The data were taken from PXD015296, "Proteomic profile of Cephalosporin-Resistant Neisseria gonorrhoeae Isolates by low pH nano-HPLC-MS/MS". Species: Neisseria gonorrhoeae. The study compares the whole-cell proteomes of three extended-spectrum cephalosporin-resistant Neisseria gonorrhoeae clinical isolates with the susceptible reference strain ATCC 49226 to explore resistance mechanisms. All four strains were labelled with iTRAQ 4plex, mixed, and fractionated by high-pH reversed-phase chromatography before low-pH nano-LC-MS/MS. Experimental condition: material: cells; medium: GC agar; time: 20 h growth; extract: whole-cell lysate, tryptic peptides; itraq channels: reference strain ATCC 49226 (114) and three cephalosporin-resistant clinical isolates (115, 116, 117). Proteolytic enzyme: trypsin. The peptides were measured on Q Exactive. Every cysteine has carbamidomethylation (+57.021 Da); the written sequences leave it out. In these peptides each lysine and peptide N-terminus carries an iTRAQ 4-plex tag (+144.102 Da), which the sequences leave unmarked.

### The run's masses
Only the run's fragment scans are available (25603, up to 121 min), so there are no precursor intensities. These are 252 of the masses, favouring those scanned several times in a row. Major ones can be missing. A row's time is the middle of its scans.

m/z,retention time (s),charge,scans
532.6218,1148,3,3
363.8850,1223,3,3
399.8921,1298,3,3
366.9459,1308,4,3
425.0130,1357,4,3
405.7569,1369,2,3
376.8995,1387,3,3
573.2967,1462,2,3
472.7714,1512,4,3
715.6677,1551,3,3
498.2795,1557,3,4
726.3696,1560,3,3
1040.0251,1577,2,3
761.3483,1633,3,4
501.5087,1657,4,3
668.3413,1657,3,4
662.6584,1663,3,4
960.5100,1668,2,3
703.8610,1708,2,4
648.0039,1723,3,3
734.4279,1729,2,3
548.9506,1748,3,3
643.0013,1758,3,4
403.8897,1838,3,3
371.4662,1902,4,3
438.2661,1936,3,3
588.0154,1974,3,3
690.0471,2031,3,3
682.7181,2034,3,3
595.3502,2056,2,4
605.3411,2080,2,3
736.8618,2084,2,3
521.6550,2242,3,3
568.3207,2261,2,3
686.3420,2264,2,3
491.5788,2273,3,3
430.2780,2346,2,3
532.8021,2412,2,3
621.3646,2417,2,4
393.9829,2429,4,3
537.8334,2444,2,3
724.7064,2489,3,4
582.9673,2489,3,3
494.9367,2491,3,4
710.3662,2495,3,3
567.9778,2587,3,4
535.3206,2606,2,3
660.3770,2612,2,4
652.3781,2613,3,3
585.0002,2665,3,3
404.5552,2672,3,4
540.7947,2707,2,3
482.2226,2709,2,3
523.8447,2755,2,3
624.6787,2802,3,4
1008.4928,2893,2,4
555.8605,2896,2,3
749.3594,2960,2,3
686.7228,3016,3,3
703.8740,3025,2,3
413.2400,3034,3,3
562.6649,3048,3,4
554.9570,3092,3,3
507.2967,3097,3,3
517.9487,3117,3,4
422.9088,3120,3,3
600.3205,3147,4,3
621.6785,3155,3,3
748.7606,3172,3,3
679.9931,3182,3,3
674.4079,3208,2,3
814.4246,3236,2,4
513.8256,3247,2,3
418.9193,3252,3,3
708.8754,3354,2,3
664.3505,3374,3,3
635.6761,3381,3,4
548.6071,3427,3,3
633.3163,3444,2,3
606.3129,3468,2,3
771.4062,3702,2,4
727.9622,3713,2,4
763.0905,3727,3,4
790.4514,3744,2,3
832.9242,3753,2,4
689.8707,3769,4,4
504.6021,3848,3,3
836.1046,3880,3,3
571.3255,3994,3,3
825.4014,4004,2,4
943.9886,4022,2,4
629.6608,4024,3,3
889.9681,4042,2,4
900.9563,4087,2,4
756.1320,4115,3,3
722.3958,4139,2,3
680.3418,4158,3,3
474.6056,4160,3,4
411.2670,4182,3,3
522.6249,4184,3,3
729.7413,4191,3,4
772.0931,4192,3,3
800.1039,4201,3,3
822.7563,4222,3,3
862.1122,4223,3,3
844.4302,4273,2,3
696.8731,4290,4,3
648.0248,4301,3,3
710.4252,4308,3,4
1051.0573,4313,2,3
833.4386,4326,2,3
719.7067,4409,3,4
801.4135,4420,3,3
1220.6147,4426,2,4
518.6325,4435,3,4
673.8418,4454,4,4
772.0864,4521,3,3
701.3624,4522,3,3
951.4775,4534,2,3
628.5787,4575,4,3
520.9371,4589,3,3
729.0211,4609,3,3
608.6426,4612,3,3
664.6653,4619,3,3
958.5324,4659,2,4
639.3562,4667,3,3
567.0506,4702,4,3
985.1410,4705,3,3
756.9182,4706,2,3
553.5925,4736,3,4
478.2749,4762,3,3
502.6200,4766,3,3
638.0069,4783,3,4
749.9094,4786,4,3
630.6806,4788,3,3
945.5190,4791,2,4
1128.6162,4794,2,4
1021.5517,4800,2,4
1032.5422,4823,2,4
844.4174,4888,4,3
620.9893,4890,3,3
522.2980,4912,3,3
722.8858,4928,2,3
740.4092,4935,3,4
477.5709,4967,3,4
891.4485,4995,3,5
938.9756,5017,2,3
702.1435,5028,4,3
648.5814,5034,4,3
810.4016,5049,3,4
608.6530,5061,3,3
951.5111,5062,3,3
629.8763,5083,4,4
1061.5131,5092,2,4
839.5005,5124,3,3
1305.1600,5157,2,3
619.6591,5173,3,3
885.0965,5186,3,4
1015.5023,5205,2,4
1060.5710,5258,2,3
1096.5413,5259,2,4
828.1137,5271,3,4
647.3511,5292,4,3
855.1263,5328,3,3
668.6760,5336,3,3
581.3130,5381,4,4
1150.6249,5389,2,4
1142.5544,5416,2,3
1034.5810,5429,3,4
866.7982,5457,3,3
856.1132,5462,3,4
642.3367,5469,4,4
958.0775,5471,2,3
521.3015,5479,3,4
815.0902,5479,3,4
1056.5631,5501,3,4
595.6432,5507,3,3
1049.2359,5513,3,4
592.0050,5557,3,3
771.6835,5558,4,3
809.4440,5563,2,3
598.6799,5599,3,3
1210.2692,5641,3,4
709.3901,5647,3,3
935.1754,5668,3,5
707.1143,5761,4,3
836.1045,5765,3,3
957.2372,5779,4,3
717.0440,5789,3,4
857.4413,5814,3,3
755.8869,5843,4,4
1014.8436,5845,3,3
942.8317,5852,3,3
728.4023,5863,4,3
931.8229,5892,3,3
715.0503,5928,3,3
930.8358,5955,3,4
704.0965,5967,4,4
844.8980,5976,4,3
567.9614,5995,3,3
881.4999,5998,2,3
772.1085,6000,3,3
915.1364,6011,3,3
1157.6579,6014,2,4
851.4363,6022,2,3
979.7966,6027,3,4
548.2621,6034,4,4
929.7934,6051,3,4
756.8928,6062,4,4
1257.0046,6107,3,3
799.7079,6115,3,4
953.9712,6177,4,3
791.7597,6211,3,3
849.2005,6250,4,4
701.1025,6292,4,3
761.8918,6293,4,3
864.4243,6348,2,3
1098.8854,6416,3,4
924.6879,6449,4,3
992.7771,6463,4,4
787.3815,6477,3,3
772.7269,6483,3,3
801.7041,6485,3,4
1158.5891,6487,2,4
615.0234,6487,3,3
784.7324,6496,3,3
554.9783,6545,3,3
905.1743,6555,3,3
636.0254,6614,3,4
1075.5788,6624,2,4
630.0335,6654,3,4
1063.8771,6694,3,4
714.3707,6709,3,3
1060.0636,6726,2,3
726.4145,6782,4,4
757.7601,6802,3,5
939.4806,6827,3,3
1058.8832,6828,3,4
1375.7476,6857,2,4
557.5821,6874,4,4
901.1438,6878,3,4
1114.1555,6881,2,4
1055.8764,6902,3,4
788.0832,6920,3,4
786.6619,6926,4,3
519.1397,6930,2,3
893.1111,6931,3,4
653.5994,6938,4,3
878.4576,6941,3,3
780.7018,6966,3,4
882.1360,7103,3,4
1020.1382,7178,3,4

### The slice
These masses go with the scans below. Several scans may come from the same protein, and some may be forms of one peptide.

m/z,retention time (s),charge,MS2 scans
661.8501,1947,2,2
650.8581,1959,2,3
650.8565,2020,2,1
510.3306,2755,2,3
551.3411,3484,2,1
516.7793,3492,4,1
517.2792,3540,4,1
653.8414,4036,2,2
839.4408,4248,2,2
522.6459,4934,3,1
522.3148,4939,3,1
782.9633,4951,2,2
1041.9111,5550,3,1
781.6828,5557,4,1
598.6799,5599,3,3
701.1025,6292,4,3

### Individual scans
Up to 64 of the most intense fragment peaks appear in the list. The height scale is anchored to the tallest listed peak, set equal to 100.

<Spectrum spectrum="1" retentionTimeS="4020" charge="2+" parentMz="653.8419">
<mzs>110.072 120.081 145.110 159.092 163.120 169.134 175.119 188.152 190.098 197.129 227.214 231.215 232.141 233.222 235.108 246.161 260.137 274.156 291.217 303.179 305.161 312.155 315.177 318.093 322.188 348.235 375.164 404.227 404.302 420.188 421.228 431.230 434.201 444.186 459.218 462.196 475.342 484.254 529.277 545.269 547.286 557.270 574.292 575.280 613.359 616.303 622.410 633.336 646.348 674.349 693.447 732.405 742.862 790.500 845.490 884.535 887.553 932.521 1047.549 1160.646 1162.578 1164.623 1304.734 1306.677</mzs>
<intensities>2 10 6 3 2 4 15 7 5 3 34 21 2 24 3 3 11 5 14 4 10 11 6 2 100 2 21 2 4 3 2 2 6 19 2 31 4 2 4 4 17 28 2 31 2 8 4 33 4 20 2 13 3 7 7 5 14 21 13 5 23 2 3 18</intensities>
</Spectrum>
Assignment: DDSLVPVDFR 99%
From: Fido domain-containing protein (E8M63_03980, A0AAQ1DUW2)
Fragment matches:
ion	m/z
immonium F	120.081
tag ion	145.110
internal-VP-CO	169.134
y1+	175.119
internal-VP	197.129
a1+	232.141
b1+	260.137
y2-NH3+	305.161
internal-PVD	312.155
y2+	322.188
b2+	375.164
y3-NH3+	420.188
a3+	434.201
b3-H2O+	444.186
b3+	462.196
a4+	547.286
b4-H2O+	557.270
b4+	575.280
y5+	633.336
b5+	674.349
y6+	732.405
y7+	845.490
y8+	932.521
y9+	1047.549
prec+	1306.677

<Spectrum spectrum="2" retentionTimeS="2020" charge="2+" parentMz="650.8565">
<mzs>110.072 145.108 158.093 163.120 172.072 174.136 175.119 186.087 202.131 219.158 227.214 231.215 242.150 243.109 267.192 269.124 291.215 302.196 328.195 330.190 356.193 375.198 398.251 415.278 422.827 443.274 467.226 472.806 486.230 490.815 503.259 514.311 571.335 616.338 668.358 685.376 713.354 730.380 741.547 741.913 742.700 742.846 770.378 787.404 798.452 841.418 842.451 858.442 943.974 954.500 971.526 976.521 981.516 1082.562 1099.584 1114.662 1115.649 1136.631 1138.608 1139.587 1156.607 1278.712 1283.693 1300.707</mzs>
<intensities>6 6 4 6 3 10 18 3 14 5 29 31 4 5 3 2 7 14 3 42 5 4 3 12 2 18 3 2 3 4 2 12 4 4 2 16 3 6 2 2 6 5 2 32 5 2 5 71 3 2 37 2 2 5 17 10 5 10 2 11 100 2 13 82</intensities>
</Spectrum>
Assignment: GQIAGNLQAER 99%
From: peptidylprolyl isomerase (cbf2, A0A1D3HIX3)
Fragment matches:
ion	m/z
tag ion	145.108
y1-NH3+	158.093
internal-GN	172.072
a1+	174.136
y1+	175.119
b1+	202.131
internal-QI	242.150
internal-AGN	243.109
a2+	302.196
b2+	330.190
internal-NLQ	356.193
y3+	375.198
a3+	415.278
b3+	443.274
y4-NH3+	486.230
y4+	503.259
b4+	514.311
b5+	571.335
y5+	616.338
b6+	685.376
y6-NH3+	713.354
y6+	730.380
y7-NH3+	770.378
y7+	787.404
b7+	798.452
y8-NH3+	841.418
y8+	858.442
y9-NH3+	954.500
y9+	971.526
y10-NH3+	1082.562
y10+	1099.584
prec+	1300.707

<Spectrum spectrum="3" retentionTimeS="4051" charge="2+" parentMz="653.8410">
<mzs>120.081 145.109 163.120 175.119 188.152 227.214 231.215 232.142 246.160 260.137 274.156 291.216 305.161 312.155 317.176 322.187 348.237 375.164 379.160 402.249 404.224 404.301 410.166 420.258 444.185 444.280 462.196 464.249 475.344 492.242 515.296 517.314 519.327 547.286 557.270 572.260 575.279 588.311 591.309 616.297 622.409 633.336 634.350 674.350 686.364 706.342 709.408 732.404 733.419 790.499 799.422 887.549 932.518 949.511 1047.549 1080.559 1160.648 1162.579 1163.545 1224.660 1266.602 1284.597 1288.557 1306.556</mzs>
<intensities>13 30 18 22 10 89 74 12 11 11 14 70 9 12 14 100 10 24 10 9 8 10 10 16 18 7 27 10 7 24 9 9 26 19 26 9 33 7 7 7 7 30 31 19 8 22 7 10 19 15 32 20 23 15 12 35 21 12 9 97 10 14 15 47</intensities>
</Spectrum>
The same precursor as scan 1. Shared peaks include scan 1's b4+, b5+, y1+, y2+, y5+, y6+, y8+ and y9+.
Assignment: DDSLVPVDFR 99%
From: Fido domain-containing protein (E8M63_03980, A0AAQ1DUW2)
Fragment matches:
ion	m/z
immonium F	120.081
tag ion	145.109
y1+	175.119
a1+	232.142
b1+	260.137
y2-NH3+	305.161
internal-PVD	312.155
y5++	317.176
y2+	322.187
b2+	375.164
b3-H2O+	444.185
b3+	462.196
a4+	547.286
b4-H2O+	557.270
b4+	575.279
y5+	633.336
b5+	674.350
y6+	732.404
y8+	932.518
y9+	1047.549
Probably mixed in: EFPPAFALK, 2+, precursor 654.39. Ions: y1+ 291.216, y2+ 404.301, y4+ 622.409, b5+ 686.364, y6+ 790.499, y7+ 887.549

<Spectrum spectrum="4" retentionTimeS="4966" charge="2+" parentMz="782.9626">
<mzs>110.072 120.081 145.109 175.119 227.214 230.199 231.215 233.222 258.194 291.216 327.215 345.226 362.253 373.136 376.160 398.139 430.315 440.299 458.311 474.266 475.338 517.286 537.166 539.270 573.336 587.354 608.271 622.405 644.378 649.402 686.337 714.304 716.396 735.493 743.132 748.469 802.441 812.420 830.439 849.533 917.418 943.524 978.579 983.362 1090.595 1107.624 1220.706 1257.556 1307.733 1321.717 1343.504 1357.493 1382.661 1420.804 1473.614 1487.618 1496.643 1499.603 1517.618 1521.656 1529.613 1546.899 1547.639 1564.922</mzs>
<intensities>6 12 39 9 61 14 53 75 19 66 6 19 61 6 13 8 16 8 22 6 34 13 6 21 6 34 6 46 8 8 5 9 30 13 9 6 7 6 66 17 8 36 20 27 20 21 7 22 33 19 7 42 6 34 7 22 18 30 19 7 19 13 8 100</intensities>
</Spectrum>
Assignment: LSLEENIFLAK 99%
From: Fido domain-containing protein (E8M63_03980, A0AAQ1DUW2)
Fragment matches:
ion	m/z
immonium F	120.081
tag ion	145.109
a1+	230.199
b1+	258.194
y1+	291.216
b2-H2O+	327.215
b2+	345.226
y2+	362.253
internal-EEN	373.136
a3+	430.315
b3-H2O+	440.299
b3+	458.311
y3+	475.338
b4+	587.354
y4+	622.405
b5+	716.396
y5+	735.493
a6+	802.441
b6+	830.439
y6+	849.533
b7+	943.524
y7+	978.579
b8+	1090.595
y8+	1107.624
y9+	1220.706
y10+	1307.733
prec+	1564.922

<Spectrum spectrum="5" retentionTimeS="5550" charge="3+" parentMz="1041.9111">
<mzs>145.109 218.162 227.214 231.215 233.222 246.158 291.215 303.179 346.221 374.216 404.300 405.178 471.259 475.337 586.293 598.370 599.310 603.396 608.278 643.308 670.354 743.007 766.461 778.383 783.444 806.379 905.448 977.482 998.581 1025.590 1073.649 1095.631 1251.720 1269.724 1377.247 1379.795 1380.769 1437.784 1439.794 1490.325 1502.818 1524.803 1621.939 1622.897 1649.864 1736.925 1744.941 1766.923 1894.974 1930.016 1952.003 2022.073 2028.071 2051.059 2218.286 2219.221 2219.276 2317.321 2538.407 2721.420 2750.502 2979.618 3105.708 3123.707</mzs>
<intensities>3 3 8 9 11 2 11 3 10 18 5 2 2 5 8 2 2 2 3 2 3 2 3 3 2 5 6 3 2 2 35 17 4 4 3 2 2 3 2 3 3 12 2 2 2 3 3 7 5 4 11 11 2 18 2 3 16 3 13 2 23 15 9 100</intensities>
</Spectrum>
Assignment: TGAPDGYVPLKDLEQGVPPLYQAIK and a sodium ion in place of a proton (+21.982 Da), position not fixed by the fragments 90%
From: peptidylprolyl isomerase (cbf2, A0A1D3HIX3)
Fragment matches:
ion	m/z
tag ion	145.109
a1+	218.162
b1+	246.158
y1+	291.215
b2+	303.179
a3+	346.221
b3+	374.216
y2+	404.300
b4+	471.259
y3+	475.337
b5+	586.293
internal-PLKD	598.370
y4+	603.396
b6+	643.308
internal-PPLYQA	670.354
y5+	766.461
a7+	778.383
b7+	806.379
b8+	905.448
y8+	1073.649
y20++	1269.724
y24++	1439.794
b12+	1502.818
y14+	1736.925
b14+	1766.923
b15+	1894.974
b16+	1952.003
b17+	2051.059
y17+	2219.276
y20+	2538.407
y22+	2750.502
prec+	3123.707

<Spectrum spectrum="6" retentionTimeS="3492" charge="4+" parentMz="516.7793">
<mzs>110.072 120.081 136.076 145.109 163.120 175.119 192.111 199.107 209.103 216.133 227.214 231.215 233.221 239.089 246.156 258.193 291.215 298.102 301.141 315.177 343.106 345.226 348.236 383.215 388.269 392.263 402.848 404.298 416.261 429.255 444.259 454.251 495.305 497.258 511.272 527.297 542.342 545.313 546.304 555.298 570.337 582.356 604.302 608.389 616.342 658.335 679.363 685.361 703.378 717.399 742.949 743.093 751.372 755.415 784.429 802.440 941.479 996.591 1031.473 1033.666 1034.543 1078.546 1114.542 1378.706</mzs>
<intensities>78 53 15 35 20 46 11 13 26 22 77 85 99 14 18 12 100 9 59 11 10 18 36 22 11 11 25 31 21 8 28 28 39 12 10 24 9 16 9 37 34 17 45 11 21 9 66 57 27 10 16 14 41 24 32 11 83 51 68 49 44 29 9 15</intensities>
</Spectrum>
Assignment: LGETASVLAHGESLTAHAR 99%
From: Histidinol dehydrogenase (hisD, Q5F7D8)
Fragment matches:
ion	m/z
immonium H	110.072
tag ion	145.109
y1+	175.119
y3++	192.111
y2+	246.156
b1+	258.193
y3+	383.215
a3+	416.261
b3+	444.259
y4+	454.251
b4-H2O+	527.297
y5+	555.298
b5+	616.342
b6-H2O+	685.361
b6+	703.378
y7+	755.415
b7-H2O+	784.429
b7+	802.440
y9+	941.479
y10+	1078.546
b13-H2O+	1378.706

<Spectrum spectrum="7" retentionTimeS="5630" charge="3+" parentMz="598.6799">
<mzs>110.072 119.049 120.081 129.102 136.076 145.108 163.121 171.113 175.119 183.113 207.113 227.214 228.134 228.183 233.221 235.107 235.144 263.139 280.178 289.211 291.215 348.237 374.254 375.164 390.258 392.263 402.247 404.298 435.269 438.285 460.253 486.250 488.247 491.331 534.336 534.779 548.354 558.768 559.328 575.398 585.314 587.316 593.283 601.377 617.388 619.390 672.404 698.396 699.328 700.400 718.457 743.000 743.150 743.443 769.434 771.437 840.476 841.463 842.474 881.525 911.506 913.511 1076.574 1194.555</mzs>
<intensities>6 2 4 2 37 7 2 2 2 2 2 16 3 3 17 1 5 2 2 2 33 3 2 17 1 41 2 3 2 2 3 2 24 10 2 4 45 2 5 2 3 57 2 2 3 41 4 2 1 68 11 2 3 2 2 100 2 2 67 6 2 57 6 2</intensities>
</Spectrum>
Assignment: N[Deamidated]DIVLAAAYVAGVTK 98%
From: Histidinol dehydrogenase (hisD, Q5F7D8)
Fragment matches:
ion	m/z
immonium Y	136.076
tag ion	145.108
internal-VA	171.113
internal-AY-CO	207.113
internal-VAG	228.134
internal-AY	235.107
internal-YV-CO	235.144
internal-YV	263.139
y1+	291.215
y2-H2O+	374.254
b2+	375.164
y2+	392.263
a3+	460.253
b3+	488.247
y3+	491.331
y4+	548.354
b4+	587.316
y5-H2O+	601.377
y5+	619.390
a5+	672.404
b5+	700.400
y6+	718.457
a6+	743.443
b6+	771.437
b7+	842.474
y7+	881.525
b8+	913.511
b9+	1076.574

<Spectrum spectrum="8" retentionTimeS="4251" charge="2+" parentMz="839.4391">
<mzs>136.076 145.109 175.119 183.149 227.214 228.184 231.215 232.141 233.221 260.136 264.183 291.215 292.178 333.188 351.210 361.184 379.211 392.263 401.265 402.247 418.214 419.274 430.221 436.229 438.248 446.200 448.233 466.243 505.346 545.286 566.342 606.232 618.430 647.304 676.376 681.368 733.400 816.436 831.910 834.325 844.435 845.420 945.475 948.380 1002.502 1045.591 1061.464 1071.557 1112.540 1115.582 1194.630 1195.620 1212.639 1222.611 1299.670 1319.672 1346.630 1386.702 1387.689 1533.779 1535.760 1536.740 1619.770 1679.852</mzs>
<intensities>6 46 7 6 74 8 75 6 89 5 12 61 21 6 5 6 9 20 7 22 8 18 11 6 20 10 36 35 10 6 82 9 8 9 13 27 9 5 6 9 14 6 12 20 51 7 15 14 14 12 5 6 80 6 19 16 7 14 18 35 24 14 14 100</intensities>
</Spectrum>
Assignment: FSSPLGTYDFQK 99%
From: Histidinol dehydrogenase (hisD, Q5F7D8)
Fragment matches:
ion	m/z
immonium Y	136.076
tag ion	145.109
a1+	264.183
y1+	291.215
b1+	292.178
b2+	379.211
y2-H2O+	401.265
y2-NH3+	402.247
y2+	419.274
a3+	438.248
b3-H2O+	448.233
b3+	466.243
b4-H2O+	545.286
y3+	566.342
internal-PLGTYD	647.304
b5+	676.376
y4+	681.368
b6+	733.400
b7-H2O+	816.436
y5+	844.435
y6+	945.475
y7+	1002.502
b9+	1112.540
y8+	1115.582
y9-H2O+	1194.630
y9-NH3+	1195.620
y9+	1212.639
y10+	1299.670
y11+	1386.702

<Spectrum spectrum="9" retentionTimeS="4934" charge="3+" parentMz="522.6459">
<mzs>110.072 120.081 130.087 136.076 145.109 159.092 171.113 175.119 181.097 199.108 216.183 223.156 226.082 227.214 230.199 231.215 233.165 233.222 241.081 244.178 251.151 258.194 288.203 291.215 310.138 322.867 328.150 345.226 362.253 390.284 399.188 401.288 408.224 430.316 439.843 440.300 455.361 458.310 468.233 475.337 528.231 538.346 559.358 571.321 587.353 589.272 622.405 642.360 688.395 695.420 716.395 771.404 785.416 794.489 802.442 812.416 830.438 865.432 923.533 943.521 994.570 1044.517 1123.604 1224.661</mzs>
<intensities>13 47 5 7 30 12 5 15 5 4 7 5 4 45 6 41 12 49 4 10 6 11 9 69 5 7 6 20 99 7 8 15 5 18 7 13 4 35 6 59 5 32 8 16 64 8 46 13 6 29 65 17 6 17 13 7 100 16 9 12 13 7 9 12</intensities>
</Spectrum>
Assignment: LSLEENIFLAK with an M+1 precursor 99%
From: Fido domain-containing protein (E8M63_03980, A0AAQ1DUW2)
Fragment matches:
ion	m/z
immonium F	120.081
tag ion	145.109
a1+	230.199
b1+	258.194
y1+	291.215
b2+	345.226
y2+	362.253
a3+	430.316
b3-H2O+	440.300
b3+	458.310
y3+	475.337
a4+	559.358
b4+	587.353
y4+	622.405
b5+	716.395
a6+	802.442
b6+	830.438
b7+	943.521

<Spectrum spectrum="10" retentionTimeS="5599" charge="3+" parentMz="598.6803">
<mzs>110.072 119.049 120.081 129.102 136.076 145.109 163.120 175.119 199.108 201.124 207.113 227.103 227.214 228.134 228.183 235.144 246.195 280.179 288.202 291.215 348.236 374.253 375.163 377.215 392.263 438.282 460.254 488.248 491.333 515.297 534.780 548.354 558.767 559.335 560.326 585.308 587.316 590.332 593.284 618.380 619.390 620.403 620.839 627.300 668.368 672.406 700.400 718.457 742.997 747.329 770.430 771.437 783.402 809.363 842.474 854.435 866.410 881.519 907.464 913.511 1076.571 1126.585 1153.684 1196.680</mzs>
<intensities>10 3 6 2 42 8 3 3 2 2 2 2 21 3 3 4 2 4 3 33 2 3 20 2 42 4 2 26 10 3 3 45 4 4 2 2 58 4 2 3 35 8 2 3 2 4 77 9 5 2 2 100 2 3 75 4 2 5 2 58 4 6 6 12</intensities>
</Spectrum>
The same precursor as scan 7. Shared peaks include scan 7's b9+, y1+, y2+, y3+, y4+, y5+, y6+ and y7+.
Assignment: N[Deamidated]DIVLAAAYVAGVTK 98%
From: Histidinol dehydrogenase (hisD, Q5F7D8)
Fragment matches:
ion	m/z
immonium Y	136.076
tag ion	145.109
internal-VT	201.124
internal-VAG	228.134
y1+	291.215
y2-H2O+	374.253
b2+	375.163
y2+	392.263
a3+	460.254
b3+	488.248
y3+	491.333
y4+	548.354
b4+	587.316
y5+	619.390
a5+	672.406
b5+	700.400
y6+	718.457
b6+	771.437
b7+	842.474
y7+	881.519
b8+	913.511
b9+	1076.571

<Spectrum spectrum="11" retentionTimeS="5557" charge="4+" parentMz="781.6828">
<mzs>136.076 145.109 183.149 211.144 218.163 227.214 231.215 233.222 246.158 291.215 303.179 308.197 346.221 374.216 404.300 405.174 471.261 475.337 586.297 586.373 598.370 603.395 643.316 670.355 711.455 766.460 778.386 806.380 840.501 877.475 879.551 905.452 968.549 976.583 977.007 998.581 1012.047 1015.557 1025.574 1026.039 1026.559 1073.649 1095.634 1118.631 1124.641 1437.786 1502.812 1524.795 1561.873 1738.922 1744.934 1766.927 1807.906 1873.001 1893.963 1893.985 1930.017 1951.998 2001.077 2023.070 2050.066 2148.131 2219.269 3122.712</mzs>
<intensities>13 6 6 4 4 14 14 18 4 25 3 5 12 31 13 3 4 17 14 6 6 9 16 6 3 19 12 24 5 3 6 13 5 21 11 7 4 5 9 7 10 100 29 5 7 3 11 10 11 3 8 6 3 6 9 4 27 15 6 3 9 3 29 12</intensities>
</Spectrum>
The same neutral mass as scan 5, at another charge and at about the same time. A modification may sit on another residue here, which would move the fragments between the two sites. Recurring here: that scan's b16+, y1+, y2+, y3+, y4+, y5+, y8+ and y17+.
Assignment: TGAPDGYVPLKDLEQGVPPLYQAIK, carrying a sodium ion in place of a proton (+21.982 Da) at an undetermined site 90%
From: peptidylprolyl isomerase (cbf2, A0A1D3HIX3)
Fragment matches:
ion	m/z
immonium Y	136.076
tag ion	145.109
internal-PL-CO	183.149
internal-PL	211.144
a1+	218.163
b1+	246.158
y1+	291.215
b2+	303.179
internal-PPL	308.197
a3+	346.221
b3+	374.216
y2+	404.300
internal-PPLY	471.261
y3+	475.337
b5+	586.297
y4-NH3+	586.373
y4+	603.395
b6+	643.316
internal-PPLYQA	670.355
y5+	766.460
a7+	778.386
b7+	806.380
y6+	879.551
b8+	905.452
b17++	1026.039
y8+	1073.649
b12+	1524.795
a14+	1738.922
b14+	1766.927
b16+	1951.998
b18+	2148.131
y17+	2219.269

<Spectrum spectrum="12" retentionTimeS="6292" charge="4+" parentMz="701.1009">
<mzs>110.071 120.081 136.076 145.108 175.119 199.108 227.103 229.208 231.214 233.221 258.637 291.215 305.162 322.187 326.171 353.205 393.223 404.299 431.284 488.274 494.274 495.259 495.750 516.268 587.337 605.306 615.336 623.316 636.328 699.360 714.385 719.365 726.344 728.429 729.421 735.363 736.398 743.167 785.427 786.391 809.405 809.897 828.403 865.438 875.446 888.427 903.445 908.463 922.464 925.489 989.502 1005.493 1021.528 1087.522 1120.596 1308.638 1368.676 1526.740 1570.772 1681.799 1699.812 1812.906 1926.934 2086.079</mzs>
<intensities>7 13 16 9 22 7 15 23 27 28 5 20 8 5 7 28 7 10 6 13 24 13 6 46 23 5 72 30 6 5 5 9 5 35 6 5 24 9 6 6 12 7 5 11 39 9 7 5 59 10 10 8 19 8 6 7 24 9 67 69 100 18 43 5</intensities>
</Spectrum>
Assignment: unidentified

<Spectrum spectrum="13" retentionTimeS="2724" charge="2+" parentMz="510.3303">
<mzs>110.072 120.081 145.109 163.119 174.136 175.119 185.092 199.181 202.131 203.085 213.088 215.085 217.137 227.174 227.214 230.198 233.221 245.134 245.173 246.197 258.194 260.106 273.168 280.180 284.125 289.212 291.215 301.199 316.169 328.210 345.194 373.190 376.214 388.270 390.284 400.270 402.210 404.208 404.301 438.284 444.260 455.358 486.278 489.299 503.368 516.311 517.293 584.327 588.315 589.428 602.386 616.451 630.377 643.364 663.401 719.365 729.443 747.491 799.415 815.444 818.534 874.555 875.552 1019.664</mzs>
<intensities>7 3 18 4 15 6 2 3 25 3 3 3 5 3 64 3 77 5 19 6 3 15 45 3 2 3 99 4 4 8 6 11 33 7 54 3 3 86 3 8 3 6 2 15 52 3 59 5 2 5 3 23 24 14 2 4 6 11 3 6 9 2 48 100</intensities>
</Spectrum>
Assignment: GAMILVK 99%
From: Histidinol dehydrogenase (hisD, Q5F7D8)
Fragment matches:
ion	m/z
tag ion	145.109
a1+	174.136
internal-IL-CO	199.181
b1+	202.131
internal-AM	203.085
internal-MI-CO	217.137
internal-IL	227.174
internal-MI	245.134
a2+	245.173
b2+	273.168
y1+	291.215
internal-AMI	316.169
a3+	376.214
y2+	390.284
b3+	404.208
a4+	489.299
y3+	503.368
b4+	517.293
a5+	602.386
y4+	616.451
b5+	630.377
b6+	729.443
y5+	747.491
y6+	818.534

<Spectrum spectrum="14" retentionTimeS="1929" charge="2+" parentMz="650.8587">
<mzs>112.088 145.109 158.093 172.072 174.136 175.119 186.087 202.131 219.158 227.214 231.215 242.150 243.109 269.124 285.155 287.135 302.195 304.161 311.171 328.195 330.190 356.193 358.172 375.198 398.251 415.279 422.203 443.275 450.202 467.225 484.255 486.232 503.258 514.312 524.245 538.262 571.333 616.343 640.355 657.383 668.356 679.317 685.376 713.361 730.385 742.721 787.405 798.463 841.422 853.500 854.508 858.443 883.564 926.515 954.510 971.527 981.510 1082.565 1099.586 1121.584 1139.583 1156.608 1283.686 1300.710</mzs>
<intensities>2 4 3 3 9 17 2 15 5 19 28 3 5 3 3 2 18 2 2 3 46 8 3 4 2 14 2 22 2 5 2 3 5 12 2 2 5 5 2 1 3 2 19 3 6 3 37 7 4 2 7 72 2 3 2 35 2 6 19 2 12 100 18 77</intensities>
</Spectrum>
The same precursor as scan 2, but 2 min earlier. The peaks in common include scan 2's y3+, y4+, y5+, y6+, y7+, y8+, y9+ and y10+.
Assignment: GQIAGNLQAER 99%
From: peptidylprolyl isomerase (cbf2, A0A1D3HIX3)
Fragment matches:
ion	m/z
immonium R-NH3	112.088
tag ion	145.109
y1-NH3+	158.093
internal-GN	172.072
a1+	174.136
y1+	175.119
b1+	202.131
internal-QI	242.150
internal-AGN	243.109
internal-GNL	285.155
y2-NH3+	287.135
a2+	302.195
y2+	304.161
b2+	330.190
internal-NLQ	356.193
y3-NH3+	358.172
y3+	375.198
a3+	415.279
b3+	443.275
y4-NH3+	486.232
y4+	503.258
b4+	514.312
b5+	571.333
y5+	616.343
a6+	657.383
b6-NH3+	668.356
b6+	685.376
y6-NH3+	713.361
y6+	730.385
y7+	787.405
b7+	798.463
y8-NH3+	841.422
y8+	858.443
b8+	926.515
y9-NH3+	954.510
y9+	971.527
y10-NH3+	1082.565
y10+	1099.586
prec+	1300.710

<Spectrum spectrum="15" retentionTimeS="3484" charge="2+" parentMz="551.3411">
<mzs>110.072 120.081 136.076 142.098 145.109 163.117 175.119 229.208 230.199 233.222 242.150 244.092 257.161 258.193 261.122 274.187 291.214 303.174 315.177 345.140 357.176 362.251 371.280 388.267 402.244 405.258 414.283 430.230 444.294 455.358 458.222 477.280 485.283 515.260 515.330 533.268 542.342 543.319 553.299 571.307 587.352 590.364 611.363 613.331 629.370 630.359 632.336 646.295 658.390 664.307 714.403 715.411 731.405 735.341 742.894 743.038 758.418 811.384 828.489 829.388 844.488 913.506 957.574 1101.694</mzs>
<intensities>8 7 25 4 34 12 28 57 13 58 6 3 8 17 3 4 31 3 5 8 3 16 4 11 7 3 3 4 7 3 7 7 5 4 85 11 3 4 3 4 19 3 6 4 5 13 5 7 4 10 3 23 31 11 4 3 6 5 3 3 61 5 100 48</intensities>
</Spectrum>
Assignment: LLTDAGIVR 99%
From: DNA-3-methyladenineglycosylase I (tag, A0AB74EG64)
Fragment matches:
ion	m/z
tag ion	145.109
y1+	175.119
a1+	230.199
internal-AGI	242.150
internal-DAG	244.092
y2-NH3+	257.161
b1+	258.193
y2+	274.187
internal-TDAG	345.140
internal-DAGI	357.176
b2+	371.280
y4+	444.294
y5+	515.330
b4+	587.352
y6-NH3+	613.331
y6+	630.359
b5+	658.390
b6+	715.411
y7+	731.405
b7+	828.489
y8+	844.488
Probably mixed in: ESTAMAYYLDAK, 3+, precursor 550.95. Ions: y1+ 291.214, y2+ 362.251, y3+ 477.280, b4+ 533.268, y4+ 590.364, b5+ 664.307, b6+ 735.341

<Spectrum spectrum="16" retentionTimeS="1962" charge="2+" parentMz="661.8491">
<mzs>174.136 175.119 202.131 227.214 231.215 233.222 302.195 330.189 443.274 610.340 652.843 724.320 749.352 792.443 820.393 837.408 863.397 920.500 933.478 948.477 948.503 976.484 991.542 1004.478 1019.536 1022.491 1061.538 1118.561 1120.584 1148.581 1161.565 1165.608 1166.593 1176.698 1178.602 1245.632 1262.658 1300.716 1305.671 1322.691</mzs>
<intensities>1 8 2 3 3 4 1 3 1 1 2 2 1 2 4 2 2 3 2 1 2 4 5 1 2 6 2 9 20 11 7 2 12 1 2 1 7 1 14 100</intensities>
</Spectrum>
Assignment: none found

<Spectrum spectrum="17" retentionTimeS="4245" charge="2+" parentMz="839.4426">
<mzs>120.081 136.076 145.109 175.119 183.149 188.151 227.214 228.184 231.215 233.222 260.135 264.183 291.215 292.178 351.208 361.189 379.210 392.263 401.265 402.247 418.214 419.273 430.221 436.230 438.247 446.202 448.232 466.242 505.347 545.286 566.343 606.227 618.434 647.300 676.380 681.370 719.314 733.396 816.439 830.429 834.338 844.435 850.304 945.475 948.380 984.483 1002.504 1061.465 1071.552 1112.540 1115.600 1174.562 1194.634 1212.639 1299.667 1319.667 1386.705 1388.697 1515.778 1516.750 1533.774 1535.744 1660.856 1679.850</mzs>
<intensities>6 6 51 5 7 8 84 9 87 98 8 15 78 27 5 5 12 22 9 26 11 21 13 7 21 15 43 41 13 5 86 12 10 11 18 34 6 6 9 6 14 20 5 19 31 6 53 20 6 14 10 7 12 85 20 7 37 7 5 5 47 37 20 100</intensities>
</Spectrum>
Same precursor as scan 8 and at about the same time. Shared peaks include that scan's y3+, y4+, y5+, y6+, y7+, y9+, y10+ and y11+.
Assignment: FSSPLGTYDFQK 99%
From: Histidinol dehydrogenase (hisD, Q5F7D8)
Fragment matches:
ion	m/z
immonium F	120.081
immonium Y	136.076
tag ion	145.109
a1+	264.183
y1+	291.215
b1+	292.178
b2+	379.210
y2-H2O+	401.265
y2-NH3+	402.247
y2+	419.273
a3+	438.247
b3-H2O+	448.232
b3+	466.242
b4-H2O+	545.286
y3+	566.343
internal-PLGTYD	647.300
b5+	676.380
y4+	681.370
b6+	733.396
b7-H2O+	816.439
prec-H2O++	830.429
y5+	844.435
y6+	945.475
y7-H2O+	984.483
y7+	1002.504
b9+	1112.540
y9-H2O+	1194.634
y9+	1212.639
y10+	1299.667
y11+	1386.705

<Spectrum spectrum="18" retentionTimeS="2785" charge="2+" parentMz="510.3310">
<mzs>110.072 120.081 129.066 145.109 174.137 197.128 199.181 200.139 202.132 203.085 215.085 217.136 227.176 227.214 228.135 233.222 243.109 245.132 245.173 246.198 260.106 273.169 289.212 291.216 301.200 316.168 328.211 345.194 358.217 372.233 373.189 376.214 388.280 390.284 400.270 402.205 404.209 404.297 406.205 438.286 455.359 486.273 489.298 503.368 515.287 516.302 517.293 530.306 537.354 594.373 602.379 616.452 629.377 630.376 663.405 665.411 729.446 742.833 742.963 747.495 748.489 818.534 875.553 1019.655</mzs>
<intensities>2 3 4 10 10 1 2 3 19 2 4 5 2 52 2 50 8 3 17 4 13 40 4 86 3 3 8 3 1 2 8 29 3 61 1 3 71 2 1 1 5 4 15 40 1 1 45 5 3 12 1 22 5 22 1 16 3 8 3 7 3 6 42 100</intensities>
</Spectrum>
The same precursor as scan 13. Recurring here: that scan's b5+, b6+, y1+, y2+, y3+, y4+, y5+ and y6+.
Assignment: GAMILVK 99%
From: Histidinol dehydrogenase (hisD, Q5F7D8)
Fragment matches:
ion	m/z
tag ion	145.109
a1+	174.137
internal-IL-CO	199.181
b1+	202.132
internal-AM	203.085
internal-MI-CO	217.136
internal-IL	227.176
internal-MI	245.132
a2+	245.173
b2+	273.169
y1+	291.216
internal-AMI	316.168
internal-MIL	358.217
a3+	376.214
y2+	390.284
b3+	404.209
a4+	489.298
y3+	503.368
b4+	517.293
a5+	602.379
y4+	616.452
b5+	630.376
b6+	729.446
y5+	747.495
y6+	818.534
prec+	1019.655

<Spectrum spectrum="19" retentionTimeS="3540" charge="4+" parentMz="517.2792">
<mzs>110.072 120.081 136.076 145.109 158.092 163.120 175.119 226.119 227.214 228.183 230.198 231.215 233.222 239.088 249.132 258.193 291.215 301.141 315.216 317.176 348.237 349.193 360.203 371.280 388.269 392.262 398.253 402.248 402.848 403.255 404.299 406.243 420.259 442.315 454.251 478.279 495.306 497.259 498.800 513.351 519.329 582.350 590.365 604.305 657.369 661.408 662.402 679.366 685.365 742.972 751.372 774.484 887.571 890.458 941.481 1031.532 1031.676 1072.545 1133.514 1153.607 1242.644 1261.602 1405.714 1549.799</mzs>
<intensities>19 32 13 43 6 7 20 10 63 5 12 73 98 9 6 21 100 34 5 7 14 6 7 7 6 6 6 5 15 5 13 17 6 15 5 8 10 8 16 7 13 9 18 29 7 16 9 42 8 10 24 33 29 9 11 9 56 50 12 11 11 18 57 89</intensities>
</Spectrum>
Assignment: LGETASVLAHGESLTAHAR with an M+2 precursor 40%
From: Histidinol dehydrogenase (hisD, Q5F7D8), if the peptide is right
Fragment matches:
ion	m/z
immonium H	110.072
tag ion	145.109
y1-NH3+	158.092
y1+	175.119
a1+	230.198
b1+	258.193
b2+	315.216
y4+	454.251
b6-H2O+	685.365
y9+	941.481

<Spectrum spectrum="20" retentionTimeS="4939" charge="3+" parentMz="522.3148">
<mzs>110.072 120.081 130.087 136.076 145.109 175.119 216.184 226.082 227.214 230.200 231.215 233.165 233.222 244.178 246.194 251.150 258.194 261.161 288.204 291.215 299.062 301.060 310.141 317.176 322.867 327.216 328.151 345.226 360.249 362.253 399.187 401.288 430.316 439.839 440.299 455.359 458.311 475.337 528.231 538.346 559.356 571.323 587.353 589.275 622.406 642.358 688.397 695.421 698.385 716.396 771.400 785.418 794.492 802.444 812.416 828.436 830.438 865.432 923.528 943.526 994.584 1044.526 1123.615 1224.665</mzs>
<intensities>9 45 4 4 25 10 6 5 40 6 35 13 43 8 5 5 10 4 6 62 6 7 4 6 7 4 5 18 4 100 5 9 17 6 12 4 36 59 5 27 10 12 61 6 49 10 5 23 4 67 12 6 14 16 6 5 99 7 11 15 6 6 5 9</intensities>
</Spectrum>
The same neutral mass as scan 4, at another charge and at about the same time. Recurring here: that scan's b4+, b5+, b6+, b7+, y1+, y2+, y3+ and y4+.
Assignment: LSLEENIFLAK 90%
From: Fido domain-containing protein (E8M63_03980, A0AAQ1DUW2)
Fragment matches:
ion	m/z
immonium F	120.081
tag ion	145.109
a1+	230.200
internal-IF-CO	233.165
b1+	258.194
internal-IF	261.161
y1+	291.215
b2-H2O+	327.216
b2+	345.226
y2+	362.253
a3+	430.316
b3-H2O+	440.299
b3+	458.311
y3+	475.337
a4+	559.356
b4+	587.353
y4+	622.406
a5+	688.397
b5-H2O+	698.385
b5+	716.396
a6+	802.444
b6+	830.438
b7+	943.526

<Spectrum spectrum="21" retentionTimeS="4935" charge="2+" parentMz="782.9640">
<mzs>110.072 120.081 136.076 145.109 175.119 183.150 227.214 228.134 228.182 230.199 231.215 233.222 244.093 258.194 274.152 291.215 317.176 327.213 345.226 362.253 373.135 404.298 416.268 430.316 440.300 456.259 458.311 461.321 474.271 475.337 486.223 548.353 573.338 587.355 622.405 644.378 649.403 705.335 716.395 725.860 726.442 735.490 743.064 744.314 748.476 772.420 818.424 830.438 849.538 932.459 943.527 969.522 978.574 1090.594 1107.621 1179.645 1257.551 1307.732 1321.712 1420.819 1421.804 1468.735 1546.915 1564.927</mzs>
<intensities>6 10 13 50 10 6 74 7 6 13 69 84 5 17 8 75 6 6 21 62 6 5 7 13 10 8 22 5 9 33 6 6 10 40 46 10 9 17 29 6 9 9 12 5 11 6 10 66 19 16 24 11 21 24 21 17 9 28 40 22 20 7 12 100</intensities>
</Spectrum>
The same precursor as scan 4. Shared peaks include scan 4's y2+, y3+, y4+, y5+, y6+, y7+, y8+ and y10+.
Assignment: LSLEENIFLAK 99%
From: Fido domain-containing protein (E8M63_03980, A0AAQ1DUW2)
Fragment matches:
ion	m/z
immonium F	120.081
tag ion	145.109
internal-NI	228.134
a1+	230.199
internal-EN	244.093
b1+	258.194
y1+	291.215
b2-H2O+	327.213
b2+	345.226
y2+	362.253
internal-EEN	373.135
a3+	430.316
b3-H2O+	440.300
b3+	458.311
y3+	475.337
internal-LEEN	486.223
b4+	587.355
y4+	622.405
b5+	716.395
y5+	735.490
b6+	830.438
y6+	849.538
b7+	943.527
y7+	978.574
b8+	1090.594
y8+	1107.621
y10+	1307.732
prec+	1564.927

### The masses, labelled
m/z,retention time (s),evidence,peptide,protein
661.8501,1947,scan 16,not assigned,-
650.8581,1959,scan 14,GQIAGNLQAER,cbf2
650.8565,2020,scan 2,GQIAGNLQAER,cbf2
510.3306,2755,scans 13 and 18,GAMILVK,hisD
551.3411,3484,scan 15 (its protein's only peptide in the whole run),LLTDAGIVR,tag (rests on one peptide)
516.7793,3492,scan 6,LGETASVLAHGESLTAHAR,hisD
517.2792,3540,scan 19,LGETASVLAHGESLTAHAR with an M+2 precursor (only a guess),"hisD, if the peptide is right"
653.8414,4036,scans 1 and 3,DDSLVPVDFR,Fido domain-containing protein (A0AAQ1DUW2)
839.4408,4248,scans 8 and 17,FSSPLGTYDFQK,hisD
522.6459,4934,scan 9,LSLEENIFLAK with an M+1 precursor,Fido domain-containing protein (A0AAQ1DUW2)
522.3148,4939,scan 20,LSLEENIFLAK,Fido domain-containing protein (A0AAQ1DUW2)
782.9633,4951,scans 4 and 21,LSLEENIFLAK,Fido domain-containing protein (A0AAQ1DUW2)
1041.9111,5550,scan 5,"TGAPDGYVPLKDLEQGVPPLYQAIK plus a sodium ion in place of a proton (+21.982 Da), site not determined",cbf2
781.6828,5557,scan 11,TGAPDGYVPLKDLEQGVPPLYQAIK + a sodium ion in place of a proton (+21.982 Da) (site open),cbf2
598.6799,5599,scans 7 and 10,N[Deamidated]DIVLAAAYVAGVTK,hisD
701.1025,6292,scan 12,not assigned,-

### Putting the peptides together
- Scans 1, 3, 4, 9, 20 and 21: 2 peptides of Fido domain-containing protein (E8M63_03980, A0AAQ1DUW2). These scans cover residues 8-18 and 96-105 of its 231 residues.
- Scans 2, 5, 11 and 14: 2 peptides of peptidylprolyl isomerase (cbf2, A0A1D3HIX3). These scans cover residues 197-221 and 260-270 of its 288 residues.
- Scans 6, 7, 8, 10, 13, 17 and 18: 4 peptides of Histidinol dehydrogenase (hisD, Q5F7D8). These scans cover residues 169-183, 306-312, 378-389 and 404-422 of its 429 residues. Scan 19 may belong here too.